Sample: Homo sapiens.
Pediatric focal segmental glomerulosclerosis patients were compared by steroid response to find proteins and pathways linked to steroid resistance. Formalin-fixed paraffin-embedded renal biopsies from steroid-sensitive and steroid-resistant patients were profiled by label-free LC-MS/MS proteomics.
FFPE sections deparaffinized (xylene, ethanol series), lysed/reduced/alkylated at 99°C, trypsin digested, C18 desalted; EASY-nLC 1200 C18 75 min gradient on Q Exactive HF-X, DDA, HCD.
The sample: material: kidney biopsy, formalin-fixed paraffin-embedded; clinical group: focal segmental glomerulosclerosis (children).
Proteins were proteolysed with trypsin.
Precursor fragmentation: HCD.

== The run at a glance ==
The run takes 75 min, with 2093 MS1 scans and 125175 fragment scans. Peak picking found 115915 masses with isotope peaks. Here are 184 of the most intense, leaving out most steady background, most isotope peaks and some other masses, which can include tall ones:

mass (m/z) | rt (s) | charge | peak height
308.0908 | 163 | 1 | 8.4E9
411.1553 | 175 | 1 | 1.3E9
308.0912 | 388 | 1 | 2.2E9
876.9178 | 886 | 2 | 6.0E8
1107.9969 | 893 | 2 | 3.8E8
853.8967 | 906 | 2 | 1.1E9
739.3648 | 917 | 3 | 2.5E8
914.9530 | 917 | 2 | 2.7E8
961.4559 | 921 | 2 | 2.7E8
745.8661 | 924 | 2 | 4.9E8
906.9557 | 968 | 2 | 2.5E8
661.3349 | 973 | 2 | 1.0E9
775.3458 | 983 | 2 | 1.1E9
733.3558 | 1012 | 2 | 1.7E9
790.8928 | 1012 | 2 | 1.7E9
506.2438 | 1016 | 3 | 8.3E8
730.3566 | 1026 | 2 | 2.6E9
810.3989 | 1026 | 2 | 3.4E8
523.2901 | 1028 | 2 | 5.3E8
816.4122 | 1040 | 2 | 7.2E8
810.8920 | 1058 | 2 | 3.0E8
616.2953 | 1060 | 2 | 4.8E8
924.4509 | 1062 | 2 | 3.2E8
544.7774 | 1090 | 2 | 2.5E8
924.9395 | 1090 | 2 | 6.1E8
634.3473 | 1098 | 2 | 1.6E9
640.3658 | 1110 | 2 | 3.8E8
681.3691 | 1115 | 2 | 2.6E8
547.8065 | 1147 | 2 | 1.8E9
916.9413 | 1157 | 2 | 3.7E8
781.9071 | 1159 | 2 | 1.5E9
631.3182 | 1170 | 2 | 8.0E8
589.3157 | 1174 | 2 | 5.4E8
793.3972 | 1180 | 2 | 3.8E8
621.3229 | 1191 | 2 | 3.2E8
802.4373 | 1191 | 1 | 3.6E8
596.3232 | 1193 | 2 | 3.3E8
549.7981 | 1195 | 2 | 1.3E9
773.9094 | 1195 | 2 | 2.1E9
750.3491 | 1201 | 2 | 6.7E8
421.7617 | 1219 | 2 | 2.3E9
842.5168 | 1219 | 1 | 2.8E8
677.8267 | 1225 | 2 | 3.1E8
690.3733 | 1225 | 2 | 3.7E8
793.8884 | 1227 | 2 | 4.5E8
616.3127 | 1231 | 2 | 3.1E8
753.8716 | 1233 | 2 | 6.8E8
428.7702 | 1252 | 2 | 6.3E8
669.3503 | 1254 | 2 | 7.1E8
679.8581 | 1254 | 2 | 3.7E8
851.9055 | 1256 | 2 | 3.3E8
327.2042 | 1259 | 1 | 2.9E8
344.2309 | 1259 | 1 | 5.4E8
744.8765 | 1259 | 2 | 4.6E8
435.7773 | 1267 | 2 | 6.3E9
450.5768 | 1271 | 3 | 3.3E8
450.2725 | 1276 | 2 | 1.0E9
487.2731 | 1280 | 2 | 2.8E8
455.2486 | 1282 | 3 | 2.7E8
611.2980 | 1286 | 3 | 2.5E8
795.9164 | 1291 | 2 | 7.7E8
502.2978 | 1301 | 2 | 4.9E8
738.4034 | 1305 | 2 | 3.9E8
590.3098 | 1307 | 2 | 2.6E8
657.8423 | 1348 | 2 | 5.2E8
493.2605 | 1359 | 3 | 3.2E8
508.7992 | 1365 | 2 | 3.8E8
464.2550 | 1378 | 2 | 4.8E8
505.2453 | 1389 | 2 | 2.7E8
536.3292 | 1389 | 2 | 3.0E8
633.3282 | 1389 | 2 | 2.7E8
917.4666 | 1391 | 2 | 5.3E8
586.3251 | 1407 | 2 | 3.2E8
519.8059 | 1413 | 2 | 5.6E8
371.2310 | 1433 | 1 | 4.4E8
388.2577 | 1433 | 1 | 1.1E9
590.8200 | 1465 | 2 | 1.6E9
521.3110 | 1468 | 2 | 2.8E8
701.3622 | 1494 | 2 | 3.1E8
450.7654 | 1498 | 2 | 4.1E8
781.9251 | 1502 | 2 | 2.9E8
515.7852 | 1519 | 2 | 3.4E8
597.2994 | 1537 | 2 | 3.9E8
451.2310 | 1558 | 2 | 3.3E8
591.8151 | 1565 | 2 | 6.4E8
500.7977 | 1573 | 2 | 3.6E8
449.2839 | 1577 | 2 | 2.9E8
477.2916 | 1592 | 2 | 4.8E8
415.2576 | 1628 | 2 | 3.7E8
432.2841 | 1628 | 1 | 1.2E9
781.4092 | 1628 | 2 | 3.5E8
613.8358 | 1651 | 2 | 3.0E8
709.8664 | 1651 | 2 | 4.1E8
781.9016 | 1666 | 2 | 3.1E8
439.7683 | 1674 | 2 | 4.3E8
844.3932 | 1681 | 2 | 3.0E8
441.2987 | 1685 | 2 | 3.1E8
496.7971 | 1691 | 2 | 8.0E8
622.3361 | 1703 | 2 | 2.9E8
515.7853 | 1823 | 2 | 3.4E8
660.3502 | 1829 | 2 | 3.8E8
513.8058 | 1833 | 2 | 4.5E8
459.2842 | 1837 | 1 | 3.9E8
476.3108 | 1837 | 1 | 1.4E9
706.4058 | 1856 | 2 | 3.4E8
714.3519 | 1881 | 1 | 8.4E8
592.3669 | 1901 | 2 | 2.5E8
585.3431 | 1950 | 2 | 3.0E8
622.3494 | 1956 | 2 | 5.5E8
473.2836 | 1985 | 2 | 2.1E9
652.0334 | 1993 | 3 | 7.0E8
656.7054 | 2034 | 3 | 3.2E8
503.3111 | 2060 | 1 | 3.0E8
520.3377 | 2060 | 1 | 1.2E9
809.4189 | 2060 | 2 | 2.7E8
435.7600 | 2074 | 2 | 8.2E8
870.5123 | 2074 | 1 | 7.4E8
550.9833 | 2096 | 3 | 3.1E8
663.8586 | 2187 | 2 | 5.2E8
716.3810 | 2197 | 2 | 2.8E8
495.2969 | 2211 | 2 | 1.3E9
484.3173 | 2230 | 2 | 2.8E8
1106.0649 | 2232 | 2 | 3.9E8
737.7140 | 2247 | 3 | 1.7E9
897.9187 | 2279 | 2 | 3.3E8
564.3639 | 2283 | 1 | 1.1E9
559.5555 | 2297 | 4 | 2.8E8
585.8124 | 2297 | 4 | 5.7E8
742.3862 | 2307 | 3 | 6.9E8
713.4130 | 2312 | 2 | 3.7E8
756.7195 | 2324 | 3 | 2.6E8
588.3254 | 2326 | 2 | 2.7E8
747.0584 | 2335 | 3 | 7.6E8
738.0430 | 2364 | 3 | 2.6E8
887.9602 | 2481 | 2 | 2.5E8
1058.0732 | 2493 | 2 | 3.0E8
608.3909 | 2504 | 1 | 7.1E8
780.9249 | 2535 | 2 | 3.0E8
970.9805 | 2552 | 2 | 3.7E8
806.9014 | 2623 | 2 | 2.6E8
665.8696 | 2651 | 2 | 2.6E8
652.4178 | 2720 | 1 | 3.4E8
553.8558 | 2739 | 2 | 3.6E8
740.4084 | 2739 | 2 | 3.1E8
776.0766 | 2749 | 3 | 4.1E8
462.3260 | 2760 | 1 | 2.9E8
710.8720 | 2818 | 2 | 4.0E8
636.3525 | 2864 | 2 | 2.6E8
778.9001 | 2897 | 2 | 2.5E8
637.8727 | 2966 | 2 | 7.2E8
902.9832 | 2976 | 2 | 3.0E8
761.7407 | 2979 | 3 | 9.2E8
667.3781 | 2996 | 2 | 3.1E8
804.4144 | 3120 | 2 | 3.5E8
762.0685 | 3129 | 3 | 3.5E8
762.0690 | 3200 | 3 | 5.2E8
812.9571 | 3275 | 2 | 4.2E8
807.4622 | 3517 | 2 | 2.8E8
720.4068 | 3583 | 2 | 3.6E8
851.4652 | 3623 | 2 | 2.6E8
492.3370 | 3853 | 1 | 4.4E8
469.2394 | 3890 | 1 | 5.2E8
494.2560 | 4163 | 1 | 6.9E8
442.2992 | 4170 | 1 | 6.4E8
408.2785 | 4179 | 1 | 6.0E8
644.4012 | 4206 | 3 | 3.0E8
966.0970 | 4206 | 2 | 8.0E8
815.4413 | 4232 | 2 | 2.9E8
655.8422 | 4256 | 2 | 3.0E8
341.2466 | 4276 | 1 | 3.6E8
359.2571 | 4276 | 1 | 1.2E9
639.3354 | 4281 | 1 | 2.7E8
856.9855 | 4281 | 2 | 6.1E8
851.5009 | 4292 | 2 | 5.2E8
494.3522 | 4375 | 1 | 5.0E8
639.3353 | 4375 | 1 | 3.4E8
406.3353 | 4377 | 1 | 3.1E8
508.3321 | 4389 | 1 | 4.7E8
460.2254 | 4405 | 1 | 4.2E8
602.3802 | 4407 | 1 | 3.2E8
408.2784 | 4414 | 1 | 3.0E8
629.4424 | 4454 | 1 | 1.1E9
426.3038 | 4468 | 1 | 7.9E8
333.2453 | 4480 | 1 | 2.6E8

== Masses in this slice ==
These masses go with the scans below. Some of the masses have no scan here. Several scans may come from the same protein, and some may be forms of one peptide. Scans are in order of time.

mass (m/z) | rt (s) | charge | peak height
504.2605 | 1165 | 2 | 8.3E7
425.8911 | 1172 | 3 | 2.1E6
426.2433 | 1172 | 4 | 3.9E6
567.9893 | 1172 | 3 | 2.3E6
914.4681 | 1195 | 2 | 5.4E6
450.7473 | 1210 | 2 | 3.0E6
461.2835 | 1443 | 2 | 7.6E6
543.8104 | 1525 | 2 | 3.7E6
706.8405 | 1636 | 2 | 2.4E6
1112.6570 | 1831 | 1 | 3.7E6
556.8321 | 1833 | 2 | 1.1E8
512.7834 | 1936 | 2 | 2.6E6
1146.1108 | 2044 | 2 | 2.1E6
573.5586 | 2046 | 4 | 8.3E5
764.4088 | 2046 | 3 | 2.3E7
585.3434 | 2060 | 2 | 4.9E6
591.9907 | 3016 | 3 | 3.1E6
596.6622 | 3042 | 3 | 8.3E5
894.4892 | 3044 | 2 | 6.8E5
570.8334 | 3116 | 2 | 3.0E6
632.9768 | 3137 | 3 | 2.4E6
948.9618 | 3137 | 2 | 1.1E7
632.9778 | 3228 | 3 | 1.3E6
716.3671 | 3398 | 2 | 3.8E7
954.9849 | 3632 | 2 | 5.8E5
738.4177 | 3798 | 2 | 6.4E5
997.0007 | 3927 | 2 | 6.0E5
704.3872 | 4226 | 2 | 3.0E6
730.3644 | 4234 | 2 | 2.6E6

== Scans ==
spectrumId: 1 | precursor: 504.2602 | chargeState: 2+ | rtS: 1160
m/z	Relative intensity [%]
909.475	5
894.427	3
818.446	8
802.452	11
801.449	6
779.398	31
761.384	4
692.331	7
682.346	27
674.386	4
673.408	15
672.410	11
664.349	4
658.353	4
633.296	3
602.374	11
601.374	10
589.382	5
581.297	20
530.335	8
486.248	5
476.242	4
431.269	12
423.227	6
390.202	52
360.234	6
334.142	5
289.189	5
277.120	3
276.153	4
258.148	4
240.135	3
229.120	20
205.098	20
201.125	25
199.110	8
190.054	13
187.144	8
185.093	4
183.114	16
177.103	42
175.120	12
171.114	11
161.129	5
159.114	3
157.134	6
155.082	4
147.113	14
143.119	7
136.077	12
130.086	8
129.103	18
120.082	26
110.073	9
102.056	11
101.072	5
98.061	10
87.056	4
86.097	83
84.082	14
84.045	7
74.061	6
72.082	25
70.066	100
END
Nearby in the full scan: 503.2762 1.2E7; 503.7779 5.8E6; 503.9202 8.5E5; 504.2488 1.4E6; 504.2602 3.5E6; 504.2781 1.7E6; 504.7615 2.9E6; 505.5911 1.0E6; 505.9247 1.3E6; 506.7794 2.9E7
Top hit: LDPTGTFEK
Assignment confidence: very high
Not ruled out: -
From: 2,4-dienoyl-CoA reductase [(3E)-enoyl-CoA-producing], mitochondrial (DECR1, Q16698)
What each peak is: {"immonium P": 70.066, "immonium L/I": 86.097, "y7++": 390.202, "y7": 779.398, "y6": 682.346, "immonium F": 120.082, "a2": 201.125, "y5": 581.297, "b2": 229.120, "y1-H2O": 129.103, "immonium K-NH3": 84.082, "y1": 147.113, "int(PT-CO)": 171.114, "immonium E": 102.056, "int(PT)": 199.110, "y1-NH3": 130.086, "immonium E-H2O": 84.045, "y3": 423.227, "immonium T": 74.061, "y2-H2O": 258.148, "y7-H2O": 761.384, "int(FE)": 277.120, "int(PTGTFE)": 633.296, "y8": 894.427}

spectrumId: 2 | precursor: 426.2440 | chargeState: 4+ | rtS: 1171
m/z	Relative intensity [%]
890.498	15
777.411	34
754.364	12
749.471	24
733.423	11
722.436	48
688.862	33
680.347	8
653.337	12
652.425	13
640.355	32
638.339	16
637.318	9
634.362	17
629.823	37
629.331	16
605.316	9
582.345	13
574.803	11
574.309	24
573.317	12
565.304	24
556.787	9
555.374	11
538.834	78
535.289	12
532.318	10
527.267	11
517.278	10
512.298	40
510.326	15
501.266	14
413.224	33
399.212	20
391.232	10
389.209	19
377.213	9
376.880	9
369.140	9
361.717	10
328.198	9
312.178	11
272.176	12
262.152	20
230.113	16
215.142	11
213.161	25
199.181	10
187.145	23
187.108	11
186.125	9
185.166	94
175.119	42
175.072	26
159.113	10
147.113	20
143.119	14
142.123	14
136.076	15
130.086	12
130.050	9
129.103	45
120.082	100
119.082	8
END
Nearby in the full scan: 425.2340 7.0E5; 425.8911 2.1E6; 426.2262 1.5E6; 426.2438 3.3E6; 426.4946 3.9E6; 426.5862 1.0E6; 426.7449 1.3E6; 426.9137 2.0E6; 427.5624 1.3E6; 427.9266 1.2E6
Top hit: LVLTQEQLHQLHSR
Assignment confidence: very high
Not ruled out: -
From: Dynactin subunit 1 (DCTN1, Q14203)
What each peak is: {"a2": 185.166, "y1": 175.119, "y4": 512.298, "y10-NH3++": 629.823, "y6": 777.411, "y11++": 688.862, "y5": 640.355, "b2": 213.161, "y9-H2O++": 565.304, "y9++": 574.309, "y3": 399.212, "y2": 262.152, "y6++": 389.209, "y10-H2O++": 629.331, "y10++": 638.339, "y7": 890.498, "y8-NH3++": 501.266, "y11-NH3++": 680.347}

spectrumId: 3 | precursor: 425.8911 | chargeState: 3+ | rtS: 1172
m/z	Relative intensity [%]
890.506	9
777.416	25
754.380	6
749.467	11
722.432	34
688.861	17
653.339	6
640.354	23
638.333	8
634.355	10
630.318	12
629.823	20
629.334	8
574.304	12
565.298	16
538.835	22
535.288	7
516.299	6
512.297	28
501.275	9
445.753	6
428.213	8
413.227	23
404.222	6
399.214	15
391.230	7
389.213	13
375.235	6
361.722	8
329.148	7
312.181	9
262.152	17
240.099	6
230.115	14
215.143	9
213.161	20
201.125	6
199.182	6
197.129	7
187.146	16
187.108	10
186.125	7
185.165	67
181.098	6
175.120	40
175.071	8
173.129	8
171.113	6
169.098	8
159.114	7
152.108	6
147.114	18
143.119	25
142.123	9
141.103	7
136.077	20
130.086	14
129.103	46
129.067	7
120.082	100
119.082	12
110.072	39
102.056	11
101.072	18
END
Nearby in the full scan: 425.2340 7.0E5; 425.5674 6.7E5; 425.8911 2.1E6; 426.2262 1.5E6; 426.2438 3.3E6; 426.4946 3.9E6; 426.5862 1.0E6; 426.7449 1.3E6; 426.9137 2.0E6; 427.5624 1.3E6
Compared with scan 2, this peptide measures about 426.30 Da lighter. Shared peaks include scan 2's y2, y3, y4, y5, y6, y6++, y7 and y9++.
Top hit: QEQLHQLHSR
Assignment confidence: high
Not ruled out: -
From: Dynactin subunit 1 (DCTN1, Q14203)
What each peak is: {"y1": 175.120, "immonium H": 110.072, "y4": 512.297, "y6": 777.416, "y5": 640.354, "a1": 101.072, "y2": 262.152, "y9-H2O++": 565.298, "y3": 399.214, "a2": 230.115, "y6++": 389.213, "y9++": 574.304, "immonium E": 102.056, "y8-NH3++": 501.275, "y7": 890.506, "prec++": 638.333, "b2-H2O": 240.099, "y7++": 445.753}

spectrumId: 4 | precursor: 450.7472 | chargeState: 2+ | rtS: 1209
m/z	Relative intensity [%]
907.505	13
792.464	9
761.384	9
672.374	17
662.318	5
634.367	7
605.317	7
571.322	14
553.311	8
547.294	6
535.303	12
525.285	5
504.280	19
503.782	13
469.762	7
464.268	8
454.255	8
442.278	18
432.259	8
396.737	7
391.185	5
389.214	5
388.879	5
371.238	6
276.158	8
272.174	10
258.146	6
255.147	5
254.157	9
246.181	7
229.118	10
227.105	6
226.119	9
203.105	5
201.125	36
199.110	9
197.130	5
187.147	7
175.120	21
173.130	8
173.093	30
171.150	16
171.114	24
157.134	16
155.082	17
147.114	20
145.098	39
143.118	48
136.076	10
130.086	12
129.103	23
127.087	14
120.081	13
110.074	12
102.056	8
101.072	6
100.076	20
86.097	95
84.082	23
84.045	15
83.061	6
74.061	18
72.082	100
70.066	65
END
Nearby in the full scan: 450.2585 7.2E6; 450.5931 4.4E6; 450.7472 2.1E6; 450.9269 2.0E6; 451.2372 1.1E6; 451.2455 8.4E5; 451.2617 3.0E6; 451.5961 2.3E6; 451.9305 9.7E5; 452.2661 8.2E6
Top hit: DLTEAVPR
Assignment confidence: very high
Not ruled out: -
From: Myotubularin (MTM1, Q13496)
What each peak is: {"immonium V": 72.082, "immonium L/I": 86.097, "immonium P": 70.066, "a2": 201.125, "y1": 175.120, "y4": 442.278, "immonium T": 74.061, "y6": 672.374, "immonium E-H2O": 84.045, "y5": 571.322, "b2": 229.118, "y2": 272.174, "immonium E": 102.056, "y5-H2O": 553.311, "y3": 371.238, "y2-NH3": 255.147}

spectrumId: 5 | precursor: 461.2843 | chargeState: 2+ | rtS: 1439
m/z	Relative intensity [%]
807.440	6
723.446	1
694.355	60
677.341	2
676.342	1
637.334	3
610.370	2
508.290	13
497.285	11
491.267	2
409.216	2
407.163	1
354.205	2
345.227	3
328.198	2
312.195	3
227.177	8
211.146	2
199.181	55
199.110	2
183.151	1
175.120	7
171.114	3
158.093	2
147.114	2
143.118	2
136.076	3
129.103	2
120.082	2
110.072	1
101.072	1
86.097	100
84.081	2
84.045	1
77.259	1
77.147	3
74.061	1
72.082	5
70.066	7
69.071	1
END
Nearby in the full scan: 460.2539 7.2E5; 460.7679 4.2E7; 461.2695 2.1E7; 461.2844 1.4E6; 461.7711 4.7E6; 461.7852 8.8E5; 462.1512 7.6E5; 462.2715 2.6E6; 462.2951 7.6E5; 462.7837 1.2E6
Top hit: TPLLPGAPR
Assignment confidence: high
Not ruled out: -
From: Sialin (SLC17A5, Q9NRA2)
What each peak is: {"immonium L/I": 86.097, "y5": 497.285, "immonium P": 70.066, "y1": 175.120, "b3": 312.195, "a2": 171.114, "int(PL)": 211.146, "y6": 610.370, "y1-NH3": 158.093, "b2": 199.110, "y7": 723.446, "a1": 74.061, "int(PL-CO)": 183.151}
Further peaks fit a co-eluting peptide: LIGEYGLR [z=2] - b2 227.177, y3 345.227, y4 508.290, y5 637.334, y6 694.355, y7 807.440

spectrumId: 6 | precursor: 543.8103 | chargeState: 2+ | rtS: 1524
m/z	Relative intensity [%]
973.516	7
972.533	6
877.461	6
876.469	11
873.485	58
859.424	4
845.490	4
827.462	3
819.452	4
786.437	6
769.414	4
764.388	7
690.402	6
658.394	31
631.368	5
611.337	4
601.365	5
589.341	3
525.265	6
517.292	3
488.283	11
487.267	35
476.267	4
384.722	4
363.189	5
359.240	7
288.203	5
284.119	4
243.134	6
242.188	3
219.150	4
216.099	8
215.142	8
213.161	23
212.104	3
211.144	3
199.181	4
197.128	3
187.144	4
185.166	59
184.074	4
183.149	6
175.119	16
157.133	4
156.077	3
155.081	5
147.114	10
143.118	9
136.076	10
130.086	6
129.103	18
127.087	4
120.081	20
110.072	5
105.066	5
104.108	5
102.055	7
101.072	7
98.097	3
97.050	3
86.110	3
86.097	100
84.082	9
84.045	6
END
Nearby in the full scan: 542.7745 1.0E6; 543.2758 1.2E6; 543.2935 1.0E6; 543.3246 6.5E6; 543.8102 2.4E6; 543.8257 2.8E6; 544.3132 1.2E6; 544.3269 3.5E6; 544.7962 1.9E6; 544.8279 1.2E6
Top hit: LPGETLITDK
Assignment confidence: very high
Not ruled out: -
From: Myotubularin (MTM1, Q13496)
What each peak is: {"immonium L/I": 86.097, "y9++": 487.267, "y1-H2O": 129.103, "y8": 876.469, "y1": 147.114, "immonium K-NH3": 84.082, "y9": 973.516, "immonium E": 102.055, "a2": 183.149, "y1-NH3": 130.086, "y6": 690.402, "immonium E-H2O": 84.045, "y3": 363.189, "b6": 611.337, "y4": 476.267, "y8-NH3": 859.424, "y7": 819.452, "b2": 211.144}
Further peaks fit a co-eluting peptide: LVSQGLEALR [z=2] - y1 175.119, b2 213.161, y2 288.203, y3 359.240, y4 488.283, y5 601.365, y8 873.485

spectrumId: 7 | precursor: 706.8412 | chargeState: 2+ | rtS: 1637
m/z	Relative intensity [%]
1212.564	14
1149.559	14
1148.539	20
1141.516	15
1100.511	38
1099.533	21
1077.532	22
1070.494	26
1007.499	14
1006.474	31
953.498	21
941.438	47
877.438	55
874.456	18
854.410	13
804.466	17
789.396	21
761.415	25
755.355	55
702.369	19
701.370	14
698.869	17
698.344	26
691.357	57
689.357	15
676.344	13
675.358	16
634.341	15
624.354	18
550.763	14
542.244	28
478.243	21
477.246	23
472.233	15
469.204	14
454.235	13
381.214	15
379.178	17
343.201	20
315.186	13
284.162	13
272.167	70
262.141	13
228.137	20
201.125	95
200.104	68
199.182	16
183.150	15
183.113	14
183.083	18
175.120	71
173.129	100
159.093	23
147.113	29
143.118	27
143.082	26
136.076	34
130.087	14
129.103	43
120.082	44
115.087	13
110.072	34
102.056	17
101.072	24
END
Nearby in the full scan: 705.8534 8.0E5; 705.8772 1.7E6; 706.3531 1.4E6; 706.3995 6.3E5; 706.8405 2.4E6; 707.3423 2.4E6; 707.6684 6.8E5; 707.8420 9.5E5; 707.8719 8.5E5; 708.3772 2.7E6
Top hit: SLAAEWGK(+27.99)YGM(+15.99)R
Assignment confidence: high
Not ruled out: -
From: 2,4-dienoyl-CoA reductase [(3E)-enoyl-CoA-producing], mitochondrial (DECR1, Q16698)
What each peak is: {"a2": 173.129, "b2": 201.125, "y1": 175.120, "b3": 272.167, "y6-CH4SO": 691.357, "y7-CH4SO": 877.438, "y6": 755.355, "y7": 941.438, "immonium Y": 136.076, "y4": 542.244, "y8": 1070.494, "y5": 698.344, "immonium W": 159.093, "y4-CH4SO": 478.243, "b4": 343.201, "immonium E": 102.056, "y3": 379.178, "y9": 1141.516, "y10": 1212.564, "b2-H2O": 183.113, "b8-NH3": 854.410, "b5-H2O": 454.235}

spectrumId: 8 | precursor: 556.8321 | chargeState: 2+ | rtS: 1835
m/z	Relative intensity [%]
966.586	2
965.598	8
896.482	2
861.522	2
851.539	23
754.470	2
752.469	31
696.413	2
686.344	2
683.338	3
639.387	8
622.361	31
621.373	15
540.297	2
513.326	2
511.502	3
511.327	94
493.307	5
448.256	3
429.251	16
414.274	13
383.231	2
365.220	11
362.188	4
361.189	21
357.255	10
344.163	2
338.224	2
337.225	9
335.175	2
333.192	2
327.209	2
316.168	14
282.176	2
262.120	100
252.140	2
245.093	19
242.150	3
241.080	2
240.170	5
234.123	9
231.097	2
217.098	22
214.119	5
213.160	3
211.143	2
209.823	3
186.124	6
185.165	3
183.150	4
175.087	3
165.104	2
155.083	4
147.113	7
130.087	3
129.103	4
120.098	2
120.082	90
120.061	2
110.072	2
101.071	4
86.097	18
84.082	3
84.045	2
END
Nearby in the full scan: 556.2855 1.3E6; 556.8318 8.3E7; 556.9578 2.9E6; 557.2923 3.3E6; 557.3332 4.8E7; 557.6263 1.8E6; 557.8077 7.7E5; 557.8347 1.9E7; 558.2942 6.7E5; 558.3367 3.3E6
Top hit: FNVIQPGPIK
Assignment confidence: very high
Not ruled out: -
From: 2,4-dienoyl-CoA reductase [(3E)-enoyl-CoA-producing], mitochondrial (DECR1, Q16698)
What each peak is: {"b2": 262.120, "y5": 511.327, "immonium F": 120.082, "y6-NH3": 622.361, "y7": 752.469, "y8": 851.539, "b3": 361.189, "b2-NH3": 245.093, "immonium L/I": 86.097, "y4": 414.274, "int(PGPI)": 365.220, "y3": 357.255, "a2": 234.123, "y6": 639.387, "y1": 147.113, "int(NV-CO)": 186.124, "int(NV)": 214.119, "y1-H2O": 129.103, "int(PI-CO)": 183.150, "immonium Q": 101.071, "int(PG)": 155.083, "y1-NH3": 130.087, "int(VI-CO)": 185.165, "int(IQ)": 242.150, "int(VI)": 213.160, "immonium K-NH3": 84.082, "b3-NH3": 344.163, "immonium Q-NH3": 84.045, "a3": 333.192, "int(PI)": 211.143}

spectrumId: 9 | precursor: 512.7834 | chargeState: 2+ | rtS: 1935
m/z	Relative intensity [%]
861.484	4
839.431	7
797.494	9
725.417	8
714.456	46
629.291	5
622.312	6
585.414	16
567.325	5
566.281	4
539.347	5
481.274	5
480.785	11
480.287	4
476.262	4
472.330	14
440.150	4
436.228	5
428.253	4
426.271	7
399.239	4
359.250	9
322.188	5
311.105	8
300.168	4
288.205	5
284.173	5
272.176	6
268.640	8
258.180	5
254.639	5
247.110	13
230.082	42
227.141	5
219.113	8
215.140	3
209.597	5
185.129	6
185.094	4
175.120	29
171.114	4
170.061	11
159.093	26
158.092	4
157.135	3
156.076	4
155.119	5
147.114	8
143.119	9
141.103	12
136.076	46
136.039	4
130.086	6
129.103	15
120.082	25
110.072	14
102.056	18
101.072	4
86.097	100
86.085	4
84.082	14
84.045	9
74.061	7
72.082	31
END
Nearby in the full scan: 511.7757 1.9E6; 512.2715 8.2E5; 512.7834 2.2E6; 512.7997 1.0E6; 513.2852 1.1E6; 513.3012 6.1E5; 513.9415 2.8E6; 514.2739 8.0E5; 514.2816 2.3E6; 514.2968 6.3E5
Top hit: YM(+15.99)ELLALR
Assignment confidence: very high
Not ruled out: -
From: Myotubularin (MTM1, Q13496)
What each peak is: {"immonium L/I": 86.097, "y6": 714.456, "immonium Y": 136.076, "y1": 175.120, "immonium E": 102.056, "y5": 585.414, "y4": 472.330, "b2-CH4SO": 247.110, "prec-CH4SO++": 480.785, "immonium E-H2O": 84.045, "y7-CH4SO": 797.494, "b2": 311.105, "y2": 288.205, "b3": 440.150, "y1-NH3": 158.092, "y7": 861.484}

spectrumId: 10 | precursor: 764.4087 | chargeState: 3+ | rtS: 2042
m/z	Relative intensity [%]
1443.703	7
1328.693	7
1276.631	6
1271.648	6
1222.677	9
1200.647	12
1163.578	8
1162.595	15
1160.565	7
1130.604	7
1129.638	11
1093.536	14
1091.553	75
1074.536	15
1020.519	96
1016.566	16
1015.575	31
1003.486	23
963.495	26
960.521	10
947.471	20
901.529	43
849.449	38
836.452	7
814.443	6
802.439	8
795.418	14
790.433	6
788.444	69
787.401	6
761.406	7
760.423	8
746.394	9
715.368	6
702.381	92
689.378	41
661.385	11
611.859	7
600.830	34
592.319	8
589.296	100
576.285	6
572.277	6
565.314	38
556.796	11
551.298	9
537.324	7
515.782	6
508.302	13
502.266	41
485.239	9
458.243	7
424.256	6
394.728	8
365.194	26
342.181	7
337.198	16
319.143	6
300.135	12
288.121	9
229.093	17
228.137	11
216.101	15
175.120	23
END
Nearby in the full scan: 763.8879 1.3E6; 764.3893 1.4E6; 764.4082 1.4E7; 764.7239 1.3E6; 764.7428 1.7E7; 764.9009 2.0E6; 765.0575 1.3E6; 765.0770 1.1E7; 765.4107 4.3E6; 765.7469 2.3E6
Top hit: VAGHPNIVINNAAGNFISPTER
Assignment confidence: very high
Not ruled out: -
From: 2,4-dienoyl-CoA reductase [(3E)-enoyl-CoA-producing], mitochondrial (DECR1, Q16698)
What each peak is: {"y5": 589.296, "y9": 1020.519, "y6": 702.381, "y10": 1091.553, "b8": 788.444, "b9": 901.529, "b7": 689.378, "y4": 502.266, "y7": 849.449, "b11++": 565.314, "b12++": 600.830, "b10": 1015.575, "y8": 963.495, "b4": 365.194, "y1": 175.120, "y9-NH3": 1003.486, "int(NN)": 229.093, "a4": 337.198, "y10-NH3": 1074.536, "y11": 1162.595, "b16++": 795.418, "b12": 1200.647, "a7": 661.385, "b3": 228.137, "b11-NH3++": 556.796, "y4-NH3": 485.239, "b8++": 394.728, "b12-NH3++": 592.319, "b14": 1328.693, "int(INN)": 342.181, "int(PNIV)": 424.256, "y5-NH3": 572.277, "y12": 1276.631, "b6": 576.285, "int(GNF)": 319.143}

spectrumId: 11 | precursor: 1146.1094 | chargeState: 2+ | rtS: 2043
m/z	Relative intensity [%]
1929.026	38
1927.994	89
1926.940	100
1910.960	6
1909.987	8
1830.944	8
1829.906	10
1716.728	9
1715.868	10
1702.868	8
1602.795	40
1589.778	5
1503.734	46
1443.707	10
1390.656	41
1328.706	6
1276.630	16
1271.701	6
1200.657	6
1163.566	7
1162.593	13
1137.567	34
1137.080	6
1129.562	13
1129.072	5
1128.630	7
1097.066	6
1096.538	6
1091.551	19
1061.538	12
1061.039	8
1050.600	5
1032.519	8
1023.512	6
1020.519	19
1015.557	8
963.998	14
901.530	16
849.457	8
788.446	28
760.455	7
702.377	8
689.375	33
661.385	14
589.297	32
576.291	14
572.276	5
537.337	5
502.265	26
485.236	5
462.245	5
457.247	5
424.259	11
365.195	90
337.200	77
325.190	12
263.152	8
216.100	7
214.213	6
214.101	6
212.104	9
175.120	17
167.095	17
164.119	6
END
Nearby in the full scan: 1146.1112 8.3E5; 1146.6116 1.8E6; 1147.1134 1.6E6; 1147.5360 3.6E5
Same neutral mass as scan 10, at another charge and at about the same time. Shared peaks include scan 10's y4, y5, y6, y7, y9, y10, y11 and y12.
Top hit: VAGHPNIVINNAAGNFISPTER
Assignment confidence: very high
Not ruled out: -
From: 2,4-dienoyl-CoA reductase [(3E)-enoyl-CoA-producing], mitochondrial (DECR1, Q16698)
What each peak is: {"b4": 365.195, "a4": 337.200, "y14": 1503.734, "y13": 1390.656, "y15": 1602.795, "prec-NH3++": 1137.567, "b7": 689.375, "y5": 589.297, "b8": 788.446, "y4": 502.265, "y9": 1020.519, "y10": 1091.551, "y1": 175.120, "b9": 901.530, "y12": 1276.630, "b6": 576.291, "a7": 661.385, "y18++": 963.998, "y11": 1162.593, "y20++ isotope": 1061.538, "int(PNI)": 325.190, "int(PNIV)": 424.259, "int(PN)": 212.104, "y20++": 1061.039, "y18-NH3": 1909.987, "y19++": 1032.519, "y7": 849.457, "y6": 702.377, "b10": 1015.557, "b12": 1200.657, "b14": 1328.706, "y19-H2O++": 1023.512, "prec-H2O++": 1137.080, "b13": 1271.701, "y4-NH3": 485.236, "b5": 462.245, "y5-NH3": 572.276}

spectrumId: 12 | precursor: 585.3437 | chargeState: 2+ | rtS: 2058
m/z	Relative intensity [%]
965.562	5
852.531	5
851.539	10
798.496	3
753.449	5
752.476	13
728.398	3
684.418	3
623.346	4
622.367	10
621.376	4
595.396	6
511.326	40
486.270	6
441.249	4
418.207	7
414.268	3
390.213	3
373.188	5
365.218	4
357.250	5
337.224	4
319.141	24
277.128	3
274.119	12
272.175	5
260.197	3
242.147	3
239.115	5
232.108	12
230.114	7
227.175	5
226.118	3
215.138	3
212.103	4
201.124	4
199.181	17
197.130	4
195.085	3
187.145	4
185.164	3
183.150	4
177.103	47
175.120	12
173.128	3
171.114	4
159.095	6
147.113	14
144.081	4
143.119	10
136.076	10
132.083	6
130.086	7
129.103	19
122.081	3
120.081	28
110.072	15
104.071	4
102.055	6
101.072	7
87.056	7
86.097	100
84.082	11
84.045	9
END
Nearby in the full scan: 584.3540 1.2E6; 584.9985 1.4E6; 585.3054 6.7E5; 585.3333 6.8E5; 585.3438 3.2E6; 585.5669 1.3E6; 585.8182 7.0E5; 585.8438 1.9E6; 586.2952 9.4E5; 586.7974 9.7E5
Compared with scan 8, this peptide measures about 57.02 Da heavier. The peaks in common include that scan's y1, y3, y4, y5, y7 and y8. Moved by the same mass: scan 8's b2 to 319.141, b3 to 418.207.
Top hit: (+57.02)-FNVIQPGPIK
Assignment confidence: moderate
Not ruled out: -
From: 2,4-dienoyl-CoA reductase [(3E)-enoyl-CoA-producing], mitochondrial (DECR1, Q16698), if the peptide is right
What each peak is: {"immonium L/I": 86.097, "a1": 177.103, "y5": 511.326, "immonium F": 120.081, "b2": 319.141, "y1-H2O": 129.103, "y1": 147.113, "y7": 752.476, "immonium K-NH3": 84.082, "y6-NH3": 622.367, "y8": 851.539, "immonium Q-NH3": 84.045, "immonium N": 87.056, "y1-NH3": 130.086, "b3": 418.207, "immonium Q": 101.072, "y3": 357.250, "int(PGPI)": 365.218, "y4": 414.268, "a3": 390.213, "int(QP)": 226.118, "y2": 260.197}

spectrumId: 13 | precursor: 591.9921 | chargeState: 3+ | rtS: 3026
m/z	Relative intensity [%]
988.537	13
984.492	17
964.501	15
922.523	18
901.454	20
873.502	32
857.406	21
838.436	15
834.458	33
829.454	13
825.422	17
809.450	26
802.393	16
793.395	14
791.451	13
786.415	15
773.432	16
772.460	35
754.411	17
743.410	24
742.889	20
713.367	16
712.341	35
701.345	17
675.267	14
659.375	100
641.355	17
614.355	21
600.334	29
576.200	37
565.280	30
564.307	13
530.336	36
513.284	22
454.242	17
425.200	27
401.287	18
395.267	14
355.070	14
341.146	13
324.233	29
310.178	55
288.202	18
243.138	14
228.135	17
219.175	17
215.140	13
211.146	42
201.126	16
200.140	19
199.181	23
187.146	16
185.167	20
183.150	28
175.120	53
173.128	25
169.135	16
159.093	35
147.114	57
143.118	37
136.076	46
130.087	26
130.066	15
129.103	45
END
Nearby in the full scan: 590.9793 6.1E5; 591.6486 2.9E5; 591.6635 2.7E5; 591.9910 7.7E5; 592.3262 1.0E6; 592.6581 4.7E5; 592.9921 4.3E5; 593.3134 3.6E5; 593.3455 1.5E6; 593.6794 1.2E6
Top hit: VTK(+14.02)EQWDTIEELIR
Assignment confidence: low
Not ruled out: VTKE(+14.02)QWDTIEELIR [very low]
Localization is not certain.
From: 2,4-dienoyl-CoA reductase [(3E)-enoyl-CoA-producing], mitochondrial (DECR1, Q16698)
What each peak is for the first candidate: {"y5": 659.375, "y1": 175.120, "y4": 530.336, "immonium W": 159.093, "y6": 772.460, "y7": 873.502, "b5": 600.334, "a2": 173.128, "b7": 901.454, "y2": 288.202, "y3": 401.287, "y5-H2O": 641.355, "b8-H2O": 984.492, "b2": 201.126, "b6": 786.415, "y8": 988.537}

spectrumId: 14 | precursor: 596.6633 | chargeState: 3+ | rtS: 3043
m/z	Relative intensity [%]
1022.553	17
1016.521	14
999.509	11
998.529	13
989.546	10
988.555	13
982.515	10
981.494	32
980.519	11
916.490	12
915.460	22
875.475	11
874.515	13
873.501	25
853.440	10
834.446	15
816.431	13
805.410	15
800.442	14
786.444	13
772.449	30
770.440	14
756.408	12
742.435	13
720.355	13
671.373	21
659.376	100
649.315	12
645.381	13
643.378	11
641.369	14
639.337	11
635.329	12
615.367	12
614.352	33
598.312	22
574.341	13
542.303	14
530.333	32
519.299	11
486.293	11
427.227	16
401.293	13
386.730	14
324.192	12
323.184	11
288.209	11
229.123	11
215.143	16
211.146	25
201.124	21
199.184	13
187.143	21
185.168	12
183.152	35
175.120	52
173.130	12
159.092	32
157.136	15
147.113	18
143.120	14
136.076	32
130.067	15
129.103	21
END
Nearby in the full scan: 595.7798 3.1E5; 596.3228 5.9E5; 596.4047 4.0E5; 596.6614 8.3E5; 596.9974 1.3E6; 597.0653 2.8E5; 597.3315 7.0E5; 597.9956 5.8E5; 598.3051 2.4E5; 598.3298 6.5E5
Top hit: VTK(+14.02)E(+14.02)QWDTIEELIR
Assignment confidence: high
Not ruled out: -
From: 2,4-dienoyl-CoA reductase [(3E)-enoyl-CoA-producing], mitochondrial (DECR1, Q16698)
What each peak is: {"y5": 659.376, "y1": 175.120, "b5": 614.352, "immonium W": 159.092, "y4": 530.333, "y6": 772.449, "y7": 873.501, "b7": 915.460, "b2": 201.124, "y5-H2O": 641.369, "y6++": 386.730, "b8": 1016.521, "b6": 800.442, "y3": 401.293, "a2": 173.130, "b4": 486.293}

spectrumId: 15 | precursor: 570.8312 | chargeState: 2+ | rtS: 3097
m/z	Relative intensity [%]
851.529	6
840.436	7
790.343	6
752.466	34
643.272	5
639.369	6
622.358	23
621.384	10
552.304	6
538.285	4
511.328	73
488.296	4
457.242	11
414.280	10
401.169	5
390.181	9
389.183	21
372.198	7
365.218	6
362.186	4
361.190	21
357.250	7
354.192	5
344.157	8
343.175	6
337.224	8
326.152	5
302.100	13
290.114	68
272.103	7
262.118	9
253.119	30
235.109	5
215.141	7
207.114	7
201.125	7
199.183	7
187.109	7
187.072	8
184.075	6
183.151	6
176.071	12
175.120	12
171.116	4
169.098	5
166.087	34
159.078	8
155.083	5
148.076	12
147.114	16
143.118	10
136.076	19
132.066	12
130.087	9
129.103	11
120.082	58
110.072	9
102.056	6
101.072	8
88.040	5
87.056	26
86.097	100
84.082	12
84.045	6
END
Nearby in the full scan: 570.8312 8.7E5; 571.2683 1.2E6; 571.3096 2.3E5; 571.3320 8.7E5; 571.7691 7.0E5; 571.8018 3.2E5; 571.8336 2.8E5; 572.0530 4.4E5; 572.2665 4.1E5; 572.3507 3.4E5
Against scan 8, this peptide measures about 28.00 Da heavier. The peaks in common include scan 8's y1, y3, y5, y7 and y8. Shifted by that mass: scan 8's b2 to 290.114, b3 to 389.183.
Top hit: (+27.99)-FNVIQPGPIK
Assignment confidence: high
Not ruled out: -
From: 2,4-dienoyl-CoA reductase [(3E)-enoyl-CoA-producing], mitochondrial (DECR1, Q16698)
What each peak is: {"immonium L/I": 86.097, "y5": 511.328, "b2": 290.114, "immonium F": 120.082, "y7": 752.466, "immonium N": 87.056, "y6-NH3": 622.358, "a3": 361.190, "b3": 389.183, "y1": 147.114, "b1": 176.071, "a1": 148.076, "immonium K-NH3": 84.082, "y1-H2O": 129.103, "y1-NH3": 130.087, "a2": 262.118, "immonium Q": 101.072, "b2-H2O": 272.103, "y3": 357.250, "immonium Q-NH3": 84.045, "int(PGPI)": 365.218, "y8": 851.529, "int(PG)": 155.083}

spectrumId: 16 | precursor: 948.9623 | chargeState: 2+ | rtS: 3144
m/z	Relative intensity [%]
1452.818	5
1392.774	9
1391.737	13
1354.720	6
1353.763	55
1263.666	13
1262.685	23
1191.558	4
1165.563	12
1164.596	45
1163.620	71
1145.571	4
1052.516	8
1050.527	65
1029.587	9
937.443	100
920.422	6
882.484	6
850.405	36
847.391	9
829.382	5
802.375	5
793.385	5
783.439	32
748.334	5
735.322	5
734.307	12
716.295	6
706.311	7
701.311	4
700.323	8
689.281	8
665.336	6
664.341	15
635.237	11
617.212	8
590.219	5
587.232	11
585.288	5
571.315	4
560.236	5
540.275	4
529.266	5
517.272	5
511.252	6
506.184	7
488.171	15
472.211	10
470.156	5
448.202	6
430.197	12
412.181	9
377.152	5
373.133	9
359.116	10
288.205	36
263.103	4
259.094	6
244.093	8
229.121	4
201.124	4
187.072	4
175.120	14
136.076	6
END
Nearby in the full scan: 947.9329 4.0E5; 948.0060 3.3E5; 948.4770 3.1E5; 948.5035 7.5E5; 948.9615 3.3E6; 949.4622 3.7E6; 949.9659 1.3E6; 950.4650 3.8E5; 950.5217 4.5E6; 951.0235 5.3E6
Top hit: FDGGEEVLISGEFNDLR
Assignment confidence: very high
Not ruled out: -
From: 2,4-dienoyl-CoA reductase [(3E)-enoyl-CoA-producing], mitochondrial (DECR1, Q16698)
What each peak is: {"y8": 937.443, "y10": 1163.620, "y9": 1050.527, "y7": 850.405, "y2": 288.205, "y11": 1262.685, "b5-H2O": 488.171, "y5": 664.341, "y1": 175.120, "y12": 1391.737, "b7": 734.307, "b6": 635.237, "b8": 847.391, "int(GGE)": 244.093, "b6-H2O": 617.212, "b5": 506.184, "a7": 706.311, "int(EE)": 259.094, "y8-NH3": 920.422, "b7-H2O": 716.295, "b4": 377.152, "y4": 517.272, "b8-H2O": 829.382, "y6": 793.385, "b2": 263.103, "int(GE)": 187.072, "int(EV)": 229.121, "int(IS)": 201.124}

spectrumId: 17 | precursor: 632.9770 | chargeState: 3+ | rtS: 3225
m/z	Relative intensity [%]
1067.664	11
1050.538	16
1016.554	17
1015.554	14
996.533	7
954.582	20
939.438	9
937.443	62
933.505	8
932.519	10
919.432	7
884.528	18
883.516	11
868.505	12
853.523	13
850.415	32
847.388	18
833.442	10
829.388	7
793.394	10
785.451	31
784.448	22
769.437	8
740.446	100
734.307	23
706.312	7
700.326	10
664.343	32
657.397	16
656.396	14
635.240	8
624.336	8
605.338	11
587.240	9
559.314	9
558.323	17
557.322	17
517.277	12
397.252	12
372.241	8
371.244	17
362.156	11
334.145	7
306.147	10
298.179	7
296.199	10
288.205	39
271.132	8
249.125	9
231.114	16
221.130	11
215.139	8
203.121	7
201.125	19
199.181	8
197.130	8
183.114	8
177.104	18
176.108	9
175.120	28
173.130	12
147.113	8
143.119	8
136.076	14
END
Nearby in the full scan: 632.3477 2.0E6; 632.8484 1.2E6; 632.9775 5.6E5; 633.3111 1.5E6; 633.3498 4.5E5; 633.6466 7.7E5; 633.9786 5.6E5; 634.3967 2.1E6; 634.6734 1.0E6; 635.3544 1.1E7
The same neutral mass as scan 16, at another charge. Recurring here: scan 16's y1, y2, y4, y5, y6, y7, y8 and y9.
Top hit: FDGGEEVLISGEFNDLR
Assignment confidence: very high
Not ruled out: -
From: 2,4-dienoyl-CoA reductase [(3E)-enoyl-CoA-producing], mitochondrial (DECR1, Q16698)
What each peak is: {"y8": 937.443, "y2": 288.205, "y7": 850.415, "y5": 664.343, "y1": 175.120, "b7": 734.307, "b8": 847.388, "y9": 1050.538, "y4": 517.277, "y6": 793.394, "b6": 635.240, "int(GEF)": 334.145, "a7": 706.312, "b8-H2O": 829.388, "y8-H2O": 919.432}
Further peaks fit a co-eluting peptide: FTMVQVWPVR [z=2] - b2 249.125, y3 371.244, y4 557.322, y5 656.396, y6 784.448, y7 883.516

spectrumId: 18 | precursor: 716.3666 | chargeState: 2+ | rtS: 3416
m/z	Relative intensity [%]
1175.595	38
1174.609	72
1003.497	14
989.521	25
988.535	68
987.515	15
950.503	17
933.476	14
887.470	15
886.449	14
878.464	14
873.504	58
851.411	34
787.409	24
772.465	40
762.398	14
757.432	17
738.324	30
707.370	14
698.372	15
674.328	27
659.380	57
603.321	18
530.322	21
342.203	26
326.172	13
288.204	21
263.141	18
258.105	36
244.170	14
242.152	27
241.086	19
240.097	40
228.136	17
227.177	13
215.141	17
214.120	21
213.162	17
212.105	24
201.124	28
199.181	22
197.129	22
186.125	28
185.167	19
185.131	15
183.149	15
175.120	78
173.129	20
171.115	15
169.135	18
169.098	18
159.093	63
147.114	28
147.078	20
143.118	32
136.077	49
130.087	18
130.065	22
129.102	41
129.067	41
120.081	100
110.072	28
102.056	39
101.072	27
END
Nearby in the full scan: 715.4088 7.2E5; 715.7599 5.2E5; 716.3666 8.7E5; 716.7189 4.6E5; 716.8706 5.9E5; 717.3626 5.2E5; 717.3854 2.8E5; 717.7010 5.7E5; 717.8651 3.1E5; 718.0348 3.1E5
Compared with scan 14, this peptide measures about 356.25 Da lighter. Shared peaks include that scan's y1, y4, y5, y6 and y7. Moved by the same mass: that scan's b5 to 258.105 (b2 here).
Top hit: EQWDTIEELIR
Assignment confidence: very high
Not ruled out: -
From: 2,4-dienoyl-CoA reductase [(3E)-enoyl-CoA-producing], mitochondrial (DECR1, Q16698)
What each peak is: {"y1": 175.120, "y9": 1174.609, "y8": 988.535, "immonium W": 159.093, "y7": 873.504, "y5": 659.380, "y6": 772.465, "b2-H2O": 240.097, "a1": 102.056, "b2": 258.105, "immonium Q": 101.072, "y2": 288.204, "y4": 530.322, "b2-NH3": 241.086}

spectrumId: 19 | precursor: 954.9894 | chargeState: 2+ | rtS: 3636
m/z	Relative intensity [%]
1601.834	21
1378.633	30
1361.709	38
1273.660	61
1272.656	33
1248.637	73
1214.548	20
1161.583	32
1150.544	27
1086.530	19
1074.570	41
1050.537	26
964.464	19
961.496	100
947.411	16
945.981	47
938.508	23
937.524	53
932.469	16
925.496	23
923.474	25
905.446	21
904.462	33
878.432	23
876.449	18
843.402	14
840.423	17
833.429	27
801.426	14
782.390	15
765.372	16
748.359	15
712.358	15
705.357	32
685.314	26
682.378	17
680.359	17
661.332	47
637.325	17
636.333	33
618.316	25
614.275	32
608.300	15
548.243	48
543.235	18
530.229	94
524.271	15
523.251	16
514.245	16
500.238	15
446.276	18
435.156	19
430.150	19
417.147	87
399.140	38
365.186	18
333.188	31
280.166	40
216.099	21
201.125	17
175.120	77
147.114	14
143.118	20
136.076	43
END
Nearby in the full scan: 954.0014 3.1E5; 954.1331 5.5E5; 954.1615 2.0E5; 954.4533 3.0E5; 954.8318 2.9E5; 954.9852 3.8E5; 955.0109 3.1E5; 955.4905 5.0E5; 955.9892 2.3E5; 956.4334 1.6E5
Top hit: (+27.99)-GM(+15.99)TTLLSSLGAQC(+57.02)VIASR
Assignment confidence: high
Not ruled out: -
From: 2,4-dienoyl-CoA reductase [(3E)-enoyl-CoA-producing], mitochondrial (DECR1, Q16698)
What each peak is: {"y9": 961.496, "b5-H2O": 530.229, "b4-H2O": 417.147, "y1": 175.120, "y12": 1248.637, "b5": 548.243, "prec-H2O++": 945.981, "b6": 661.332, "y10": 1074.570, "y13": 1361.709, "y8": 904.462, "y11": 1161.583, "y6": 705.357, "y3": 333.188, "y7": 833.429, "b4": 435.156, "y4": 446.276, "int(LS)": 201.125, "b7": 748.359}

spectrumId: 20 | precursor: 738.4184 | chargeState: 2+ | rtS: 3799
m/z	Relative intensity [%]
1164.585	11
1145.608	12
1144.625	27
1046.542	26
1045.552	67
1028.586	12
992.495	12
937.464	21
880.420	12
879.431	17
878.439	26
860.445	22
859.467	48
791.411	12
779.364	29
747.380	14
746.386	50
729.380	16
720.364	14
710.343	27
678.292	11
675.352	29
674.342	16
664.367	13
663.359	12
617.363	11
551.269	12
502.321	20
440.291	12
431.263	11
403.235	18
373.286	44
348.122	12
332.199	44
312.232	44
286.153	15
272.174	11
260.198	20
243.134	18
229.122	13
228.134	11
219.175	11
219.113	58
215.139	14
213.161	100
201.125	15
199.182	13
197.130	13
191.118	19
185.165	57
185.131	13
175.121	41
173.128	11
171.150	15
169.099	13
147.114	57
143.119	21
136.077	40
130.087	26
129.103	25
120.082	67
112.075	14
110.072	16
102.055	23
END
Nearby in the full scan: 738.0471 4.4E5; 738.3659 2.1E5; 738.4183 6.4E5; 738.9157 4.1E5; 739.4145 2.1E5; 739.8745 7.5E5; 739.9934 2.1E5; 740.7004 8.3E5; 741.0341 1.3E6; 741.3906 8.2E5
Top hit: VLVVGAGGIGC(+47.98)ELLK
Assignment confidence: high
Not ruled out: -
From: SUMO-activating enzyme subunit 2 (UBA2, Q9UBT2)
What each peak is: {"b2": 213.161, "a2": 185.165, "y1": 147.114, "b3": 312.232, "y3": 373.286, "y6": 710.343, "y1-NH3": 130.087, "y1-H2O": 129.103, "immonium E": 102.055, "y9": 937.464, "y2": 260.198, "y4": 502.321, "int(VGA)": 228.134, "y12": 1164.585}
Further peaks fit a co-eluting peptide: AFIVWLANGDTLR [z=2] - y1 175.121, b2 219.113, b3 332.199, y7 746.386, y8 859.467, y9 1045.552

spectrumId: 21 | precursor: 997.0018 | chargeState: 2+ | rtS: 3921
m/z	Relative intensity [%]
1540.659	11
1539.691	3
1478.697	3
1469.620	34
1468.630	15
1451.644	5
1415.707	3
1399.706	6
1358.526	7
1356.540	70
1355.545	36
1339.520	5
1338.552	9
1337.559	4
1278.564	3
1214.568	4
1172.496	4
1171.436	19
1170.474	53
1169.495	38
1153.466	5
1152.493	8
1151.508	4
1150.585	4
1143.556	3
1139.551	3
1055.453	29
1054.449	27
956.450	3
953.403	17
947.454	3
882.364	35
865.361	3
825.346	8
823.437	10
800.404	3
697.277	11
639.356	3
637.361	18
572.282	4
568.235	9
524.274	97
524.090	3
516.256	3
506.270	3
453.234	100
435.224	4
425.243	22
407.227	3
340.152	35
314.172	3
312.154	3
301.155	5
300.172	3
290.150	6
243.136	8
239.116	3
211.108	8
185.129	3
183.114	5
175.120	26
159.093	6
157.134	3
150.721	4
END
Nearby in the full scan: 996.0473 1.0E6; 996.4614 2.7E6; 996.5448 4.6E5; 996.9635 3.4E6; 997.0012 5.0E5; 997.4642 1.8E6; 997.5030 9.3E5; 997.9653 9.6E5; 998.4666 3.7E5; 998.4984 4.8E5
Top hit: TAQLTSLAM(+15.99)LM(+15.99)LDSFYR
Assignment confidence: low
Not ruled out: TPSSDAQDKQFGTWRLR [very low]
The evidence is split between these peptides.
From: Myotubularin (MTM1, Q13496), if the peptide is right
What each peak is for the first candidate: {"y1": 175.120, "b3": 301.155, "y4": 572.282, "y6": 800.404, "y9-CH4SO": 1143.556, "y10": 1278.564, "y12": 1478.697}

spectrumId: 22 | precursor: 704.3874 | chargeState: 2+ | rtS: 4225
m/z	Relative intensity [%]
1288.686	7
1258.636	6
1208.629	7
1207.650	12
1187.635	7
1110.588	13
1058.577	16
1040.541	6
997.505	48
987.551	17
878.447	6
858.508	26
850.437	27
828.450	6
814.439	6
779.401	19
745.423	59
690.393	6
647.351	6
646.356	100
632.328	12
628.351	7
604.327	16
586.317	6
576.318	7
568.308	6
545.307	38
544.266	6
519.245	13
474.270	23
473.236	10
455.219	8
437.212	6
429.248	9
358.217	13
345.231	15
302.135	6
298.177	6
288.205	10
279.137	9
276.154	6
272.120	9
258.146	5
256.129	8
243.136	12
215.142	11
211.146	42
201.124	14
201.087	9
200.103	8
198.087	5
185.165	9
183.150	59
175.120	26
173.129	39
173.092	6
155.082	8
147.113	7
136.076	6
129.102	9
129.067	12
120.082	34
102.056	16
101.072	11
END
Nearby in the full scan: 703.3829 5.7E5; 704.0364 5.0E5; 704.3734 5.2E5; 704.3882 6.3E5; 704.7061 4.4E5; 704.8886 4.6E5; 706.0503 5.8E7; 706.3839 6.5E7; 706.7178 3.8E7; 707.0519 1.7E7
Top hit: SLPLFAFLNEEK
Assignment confidence: very high
Not ruled out: -
From: Myotubularin (MTM1, Q13496)
What each peak is: {"y8": 997.505, "a2": 173.129, "immonium F": 120.082, "y7": 850.437, "y6": 779.401, "immonium E": 102.056, "y10++": 604.327, "b2": 201.124, "y9": 1110.588, "int(PLF)": 358.217, "y4": 519.245, "y5": 632.328, "y10": 1207.650, "y1-H2O": 129.102, "y1": 147.113, "int(PLFAF)": 576.318, "y2": 276.154, "b3": 298.177, "y2-H2O": 258.146}

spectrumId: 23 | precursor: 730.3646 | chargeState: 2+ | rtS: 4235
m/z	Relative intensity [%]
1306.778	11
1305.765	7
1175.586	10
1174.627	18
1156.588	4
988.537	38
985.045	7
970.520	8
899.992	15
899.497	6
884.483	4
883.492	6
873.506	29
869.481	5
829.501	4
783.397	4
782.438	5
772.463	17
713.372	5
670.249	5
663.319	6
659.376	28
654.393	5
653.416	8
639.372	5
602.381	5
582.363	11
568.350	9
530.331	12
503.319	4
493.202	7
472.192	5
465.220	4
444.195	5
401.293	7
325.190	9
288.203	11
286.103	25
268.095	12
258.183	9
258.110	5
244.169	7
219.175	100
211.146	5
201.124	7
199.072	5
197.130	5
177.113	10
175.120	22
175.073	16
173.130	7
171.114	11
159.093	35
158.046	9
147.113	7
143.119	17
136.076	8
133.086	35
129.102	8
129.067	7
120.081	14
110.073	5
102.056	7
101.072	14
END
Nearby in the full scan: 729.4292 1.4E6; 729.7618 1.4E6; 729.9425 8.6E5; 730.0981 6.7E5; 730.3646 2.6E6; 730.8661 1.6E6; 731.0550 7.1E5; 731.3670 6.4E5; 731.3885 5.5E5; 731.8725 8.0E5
Compared with scan 18, this peptide measures about 28.00 Da heavier. The peaks in common include scan 18's y1, y2, y4, y5, y6, y7, y8 and y9. Moved by the same mass: scan 18's b2 to 286.103.
Top hit: (+27.99)-EQWDTIEELIR
Assignment confidence: high
Not ruled out: -
From: 2,4-dienoyl-CoA reductase [(3E)-enoyl-CoA-producing], mitochondrial (DECR1, Q16698)
What each peak is: {"y8": 988.537, "immonium W": 159.093, "y7": 873.506, "y5": 659.376, "b2": 286.103, "y1": 175.120, "y9": 1174.627, "y6": 772.463, "immonium Q": 101.072, "b2-H2O": 268.095, "y4": 530.331, "y2": 288.203, "b1": 158.046, "y8-H2O": 970.520, "immonium E": 102.056, "y3": 401.293, "b5-H2O": 670.249, "a2": 258.110, "b3": 472.192, "a3": 444.195, "y9-H2O": 1156.588}

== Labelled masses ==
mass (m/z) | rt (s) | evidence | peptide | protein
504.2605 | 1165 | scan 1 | LDPTGTFEK | DECR1
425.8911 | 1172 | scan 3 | QEQLHQLHSR | DCTN1
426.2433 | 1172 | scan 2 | LVLTQEQLHQLHSR | DCTN1
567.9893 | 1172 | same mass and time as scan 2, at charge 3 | LVLTQEQLHQLHSR | DCTN1
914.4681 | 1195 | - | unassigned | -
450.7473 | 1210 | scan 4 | DLTEAVPR | MTM1
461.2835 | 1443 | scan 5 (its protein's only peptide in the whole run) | TPLLPGAPR | SLC17A5 (rests on one peptide)
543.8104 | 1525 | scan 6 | LPGETLITDK | MTM1
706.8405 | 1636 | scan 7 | SLAAEWGK(+27.99)YGM(+15.99)R | DECR1
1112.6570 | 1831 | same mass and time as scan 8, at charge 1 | FNVIQPGPIK | DECR1
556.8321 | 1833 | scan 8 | FNVIQPGPIK | DECR1
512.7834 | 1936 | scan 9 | YM(+15.99)ELLALR | MTM1
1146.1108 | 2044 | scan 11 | VAGHPNIVINNAAGNFISPTER | DECR1
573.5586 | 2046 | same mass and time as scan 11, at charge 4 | VAGHPNIVINNAAGNFISPTER | DECR1
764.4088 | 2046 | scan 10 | VAGHPNIVINNAAGNFISPTER | DECR1
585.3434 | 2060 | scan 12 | (+57.02)-FNVIQPGPIK (uncertain) | DECR1, if the peptide is right
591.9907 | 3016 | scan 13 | VTK(+14.02)EQWDTIEELIR (site uncertain) | DECR1
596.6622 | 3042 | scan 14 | VTK(+14.02)E(+14.02)QWDTIEELIR | DECR1
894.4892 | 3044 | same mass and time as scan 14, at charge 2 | VTK(+14.02)E(+14.02)QWDTIEELIR | DECR1
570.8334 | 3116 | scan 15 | (+27.99)-FNVIQPGPIK | DECR1
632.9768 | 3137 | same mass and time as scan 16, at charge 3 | FDGGEEVLISGEFNDLR | DECR1
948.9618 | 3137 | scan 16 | FDGGEEVLISGEFNDLR | DECR1
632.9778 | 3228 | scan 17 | FDGGEEVLISGEFNDLR | DECR1
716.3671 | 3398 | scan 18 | EQWDTIEELIR | DECR1
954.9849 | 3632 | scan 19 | (+27.99)-GM(+15.99)TTLLSSLGAQC(+57.02)VIASR | DECR1
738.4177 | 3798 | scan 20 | VLVVGAGGIGC(+47.98)ELLK | UBA2
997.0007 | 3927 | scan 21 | TAQLTSLAM(+15.99)LM(+15.99)LDSFYR (uncertain) | MTM1, if the peptide is right
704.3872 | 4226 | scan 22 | SLPLFAFLNEEK | MTM1
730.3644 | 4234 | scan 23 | (+27.99)-EQWDTIEELIR | DECR1

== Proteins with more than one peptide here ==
- Scans 1, 7, 8, 10, 11, 13, 14, 15, 16, 17, 18, 19 and 23: 8 peptides of 2,4-dienoyl-CoA reductase [(3E)-enoyl-CoA-producing], mitochondrial (DECR1, Q16698). These scans cover residues 74-91, 134-155, 223-244, 252-260, 299-315 and 317-330 of its 335 residues. Scan 12 may belong here too.
- Scans 2 and 3: 2 peptides of Dynactin subunit 1 (DCTN1, Q14203). These scans cover residues 1262-1275 of its 1278 residues.
- Scans 4, 6, 9 and 22: 4 peptides of Myotubularin (MTM1, Q13496). These scans cover residues 30-47, 147-158 and 557-564 of its 603 residues. Scan 21 may belong here too.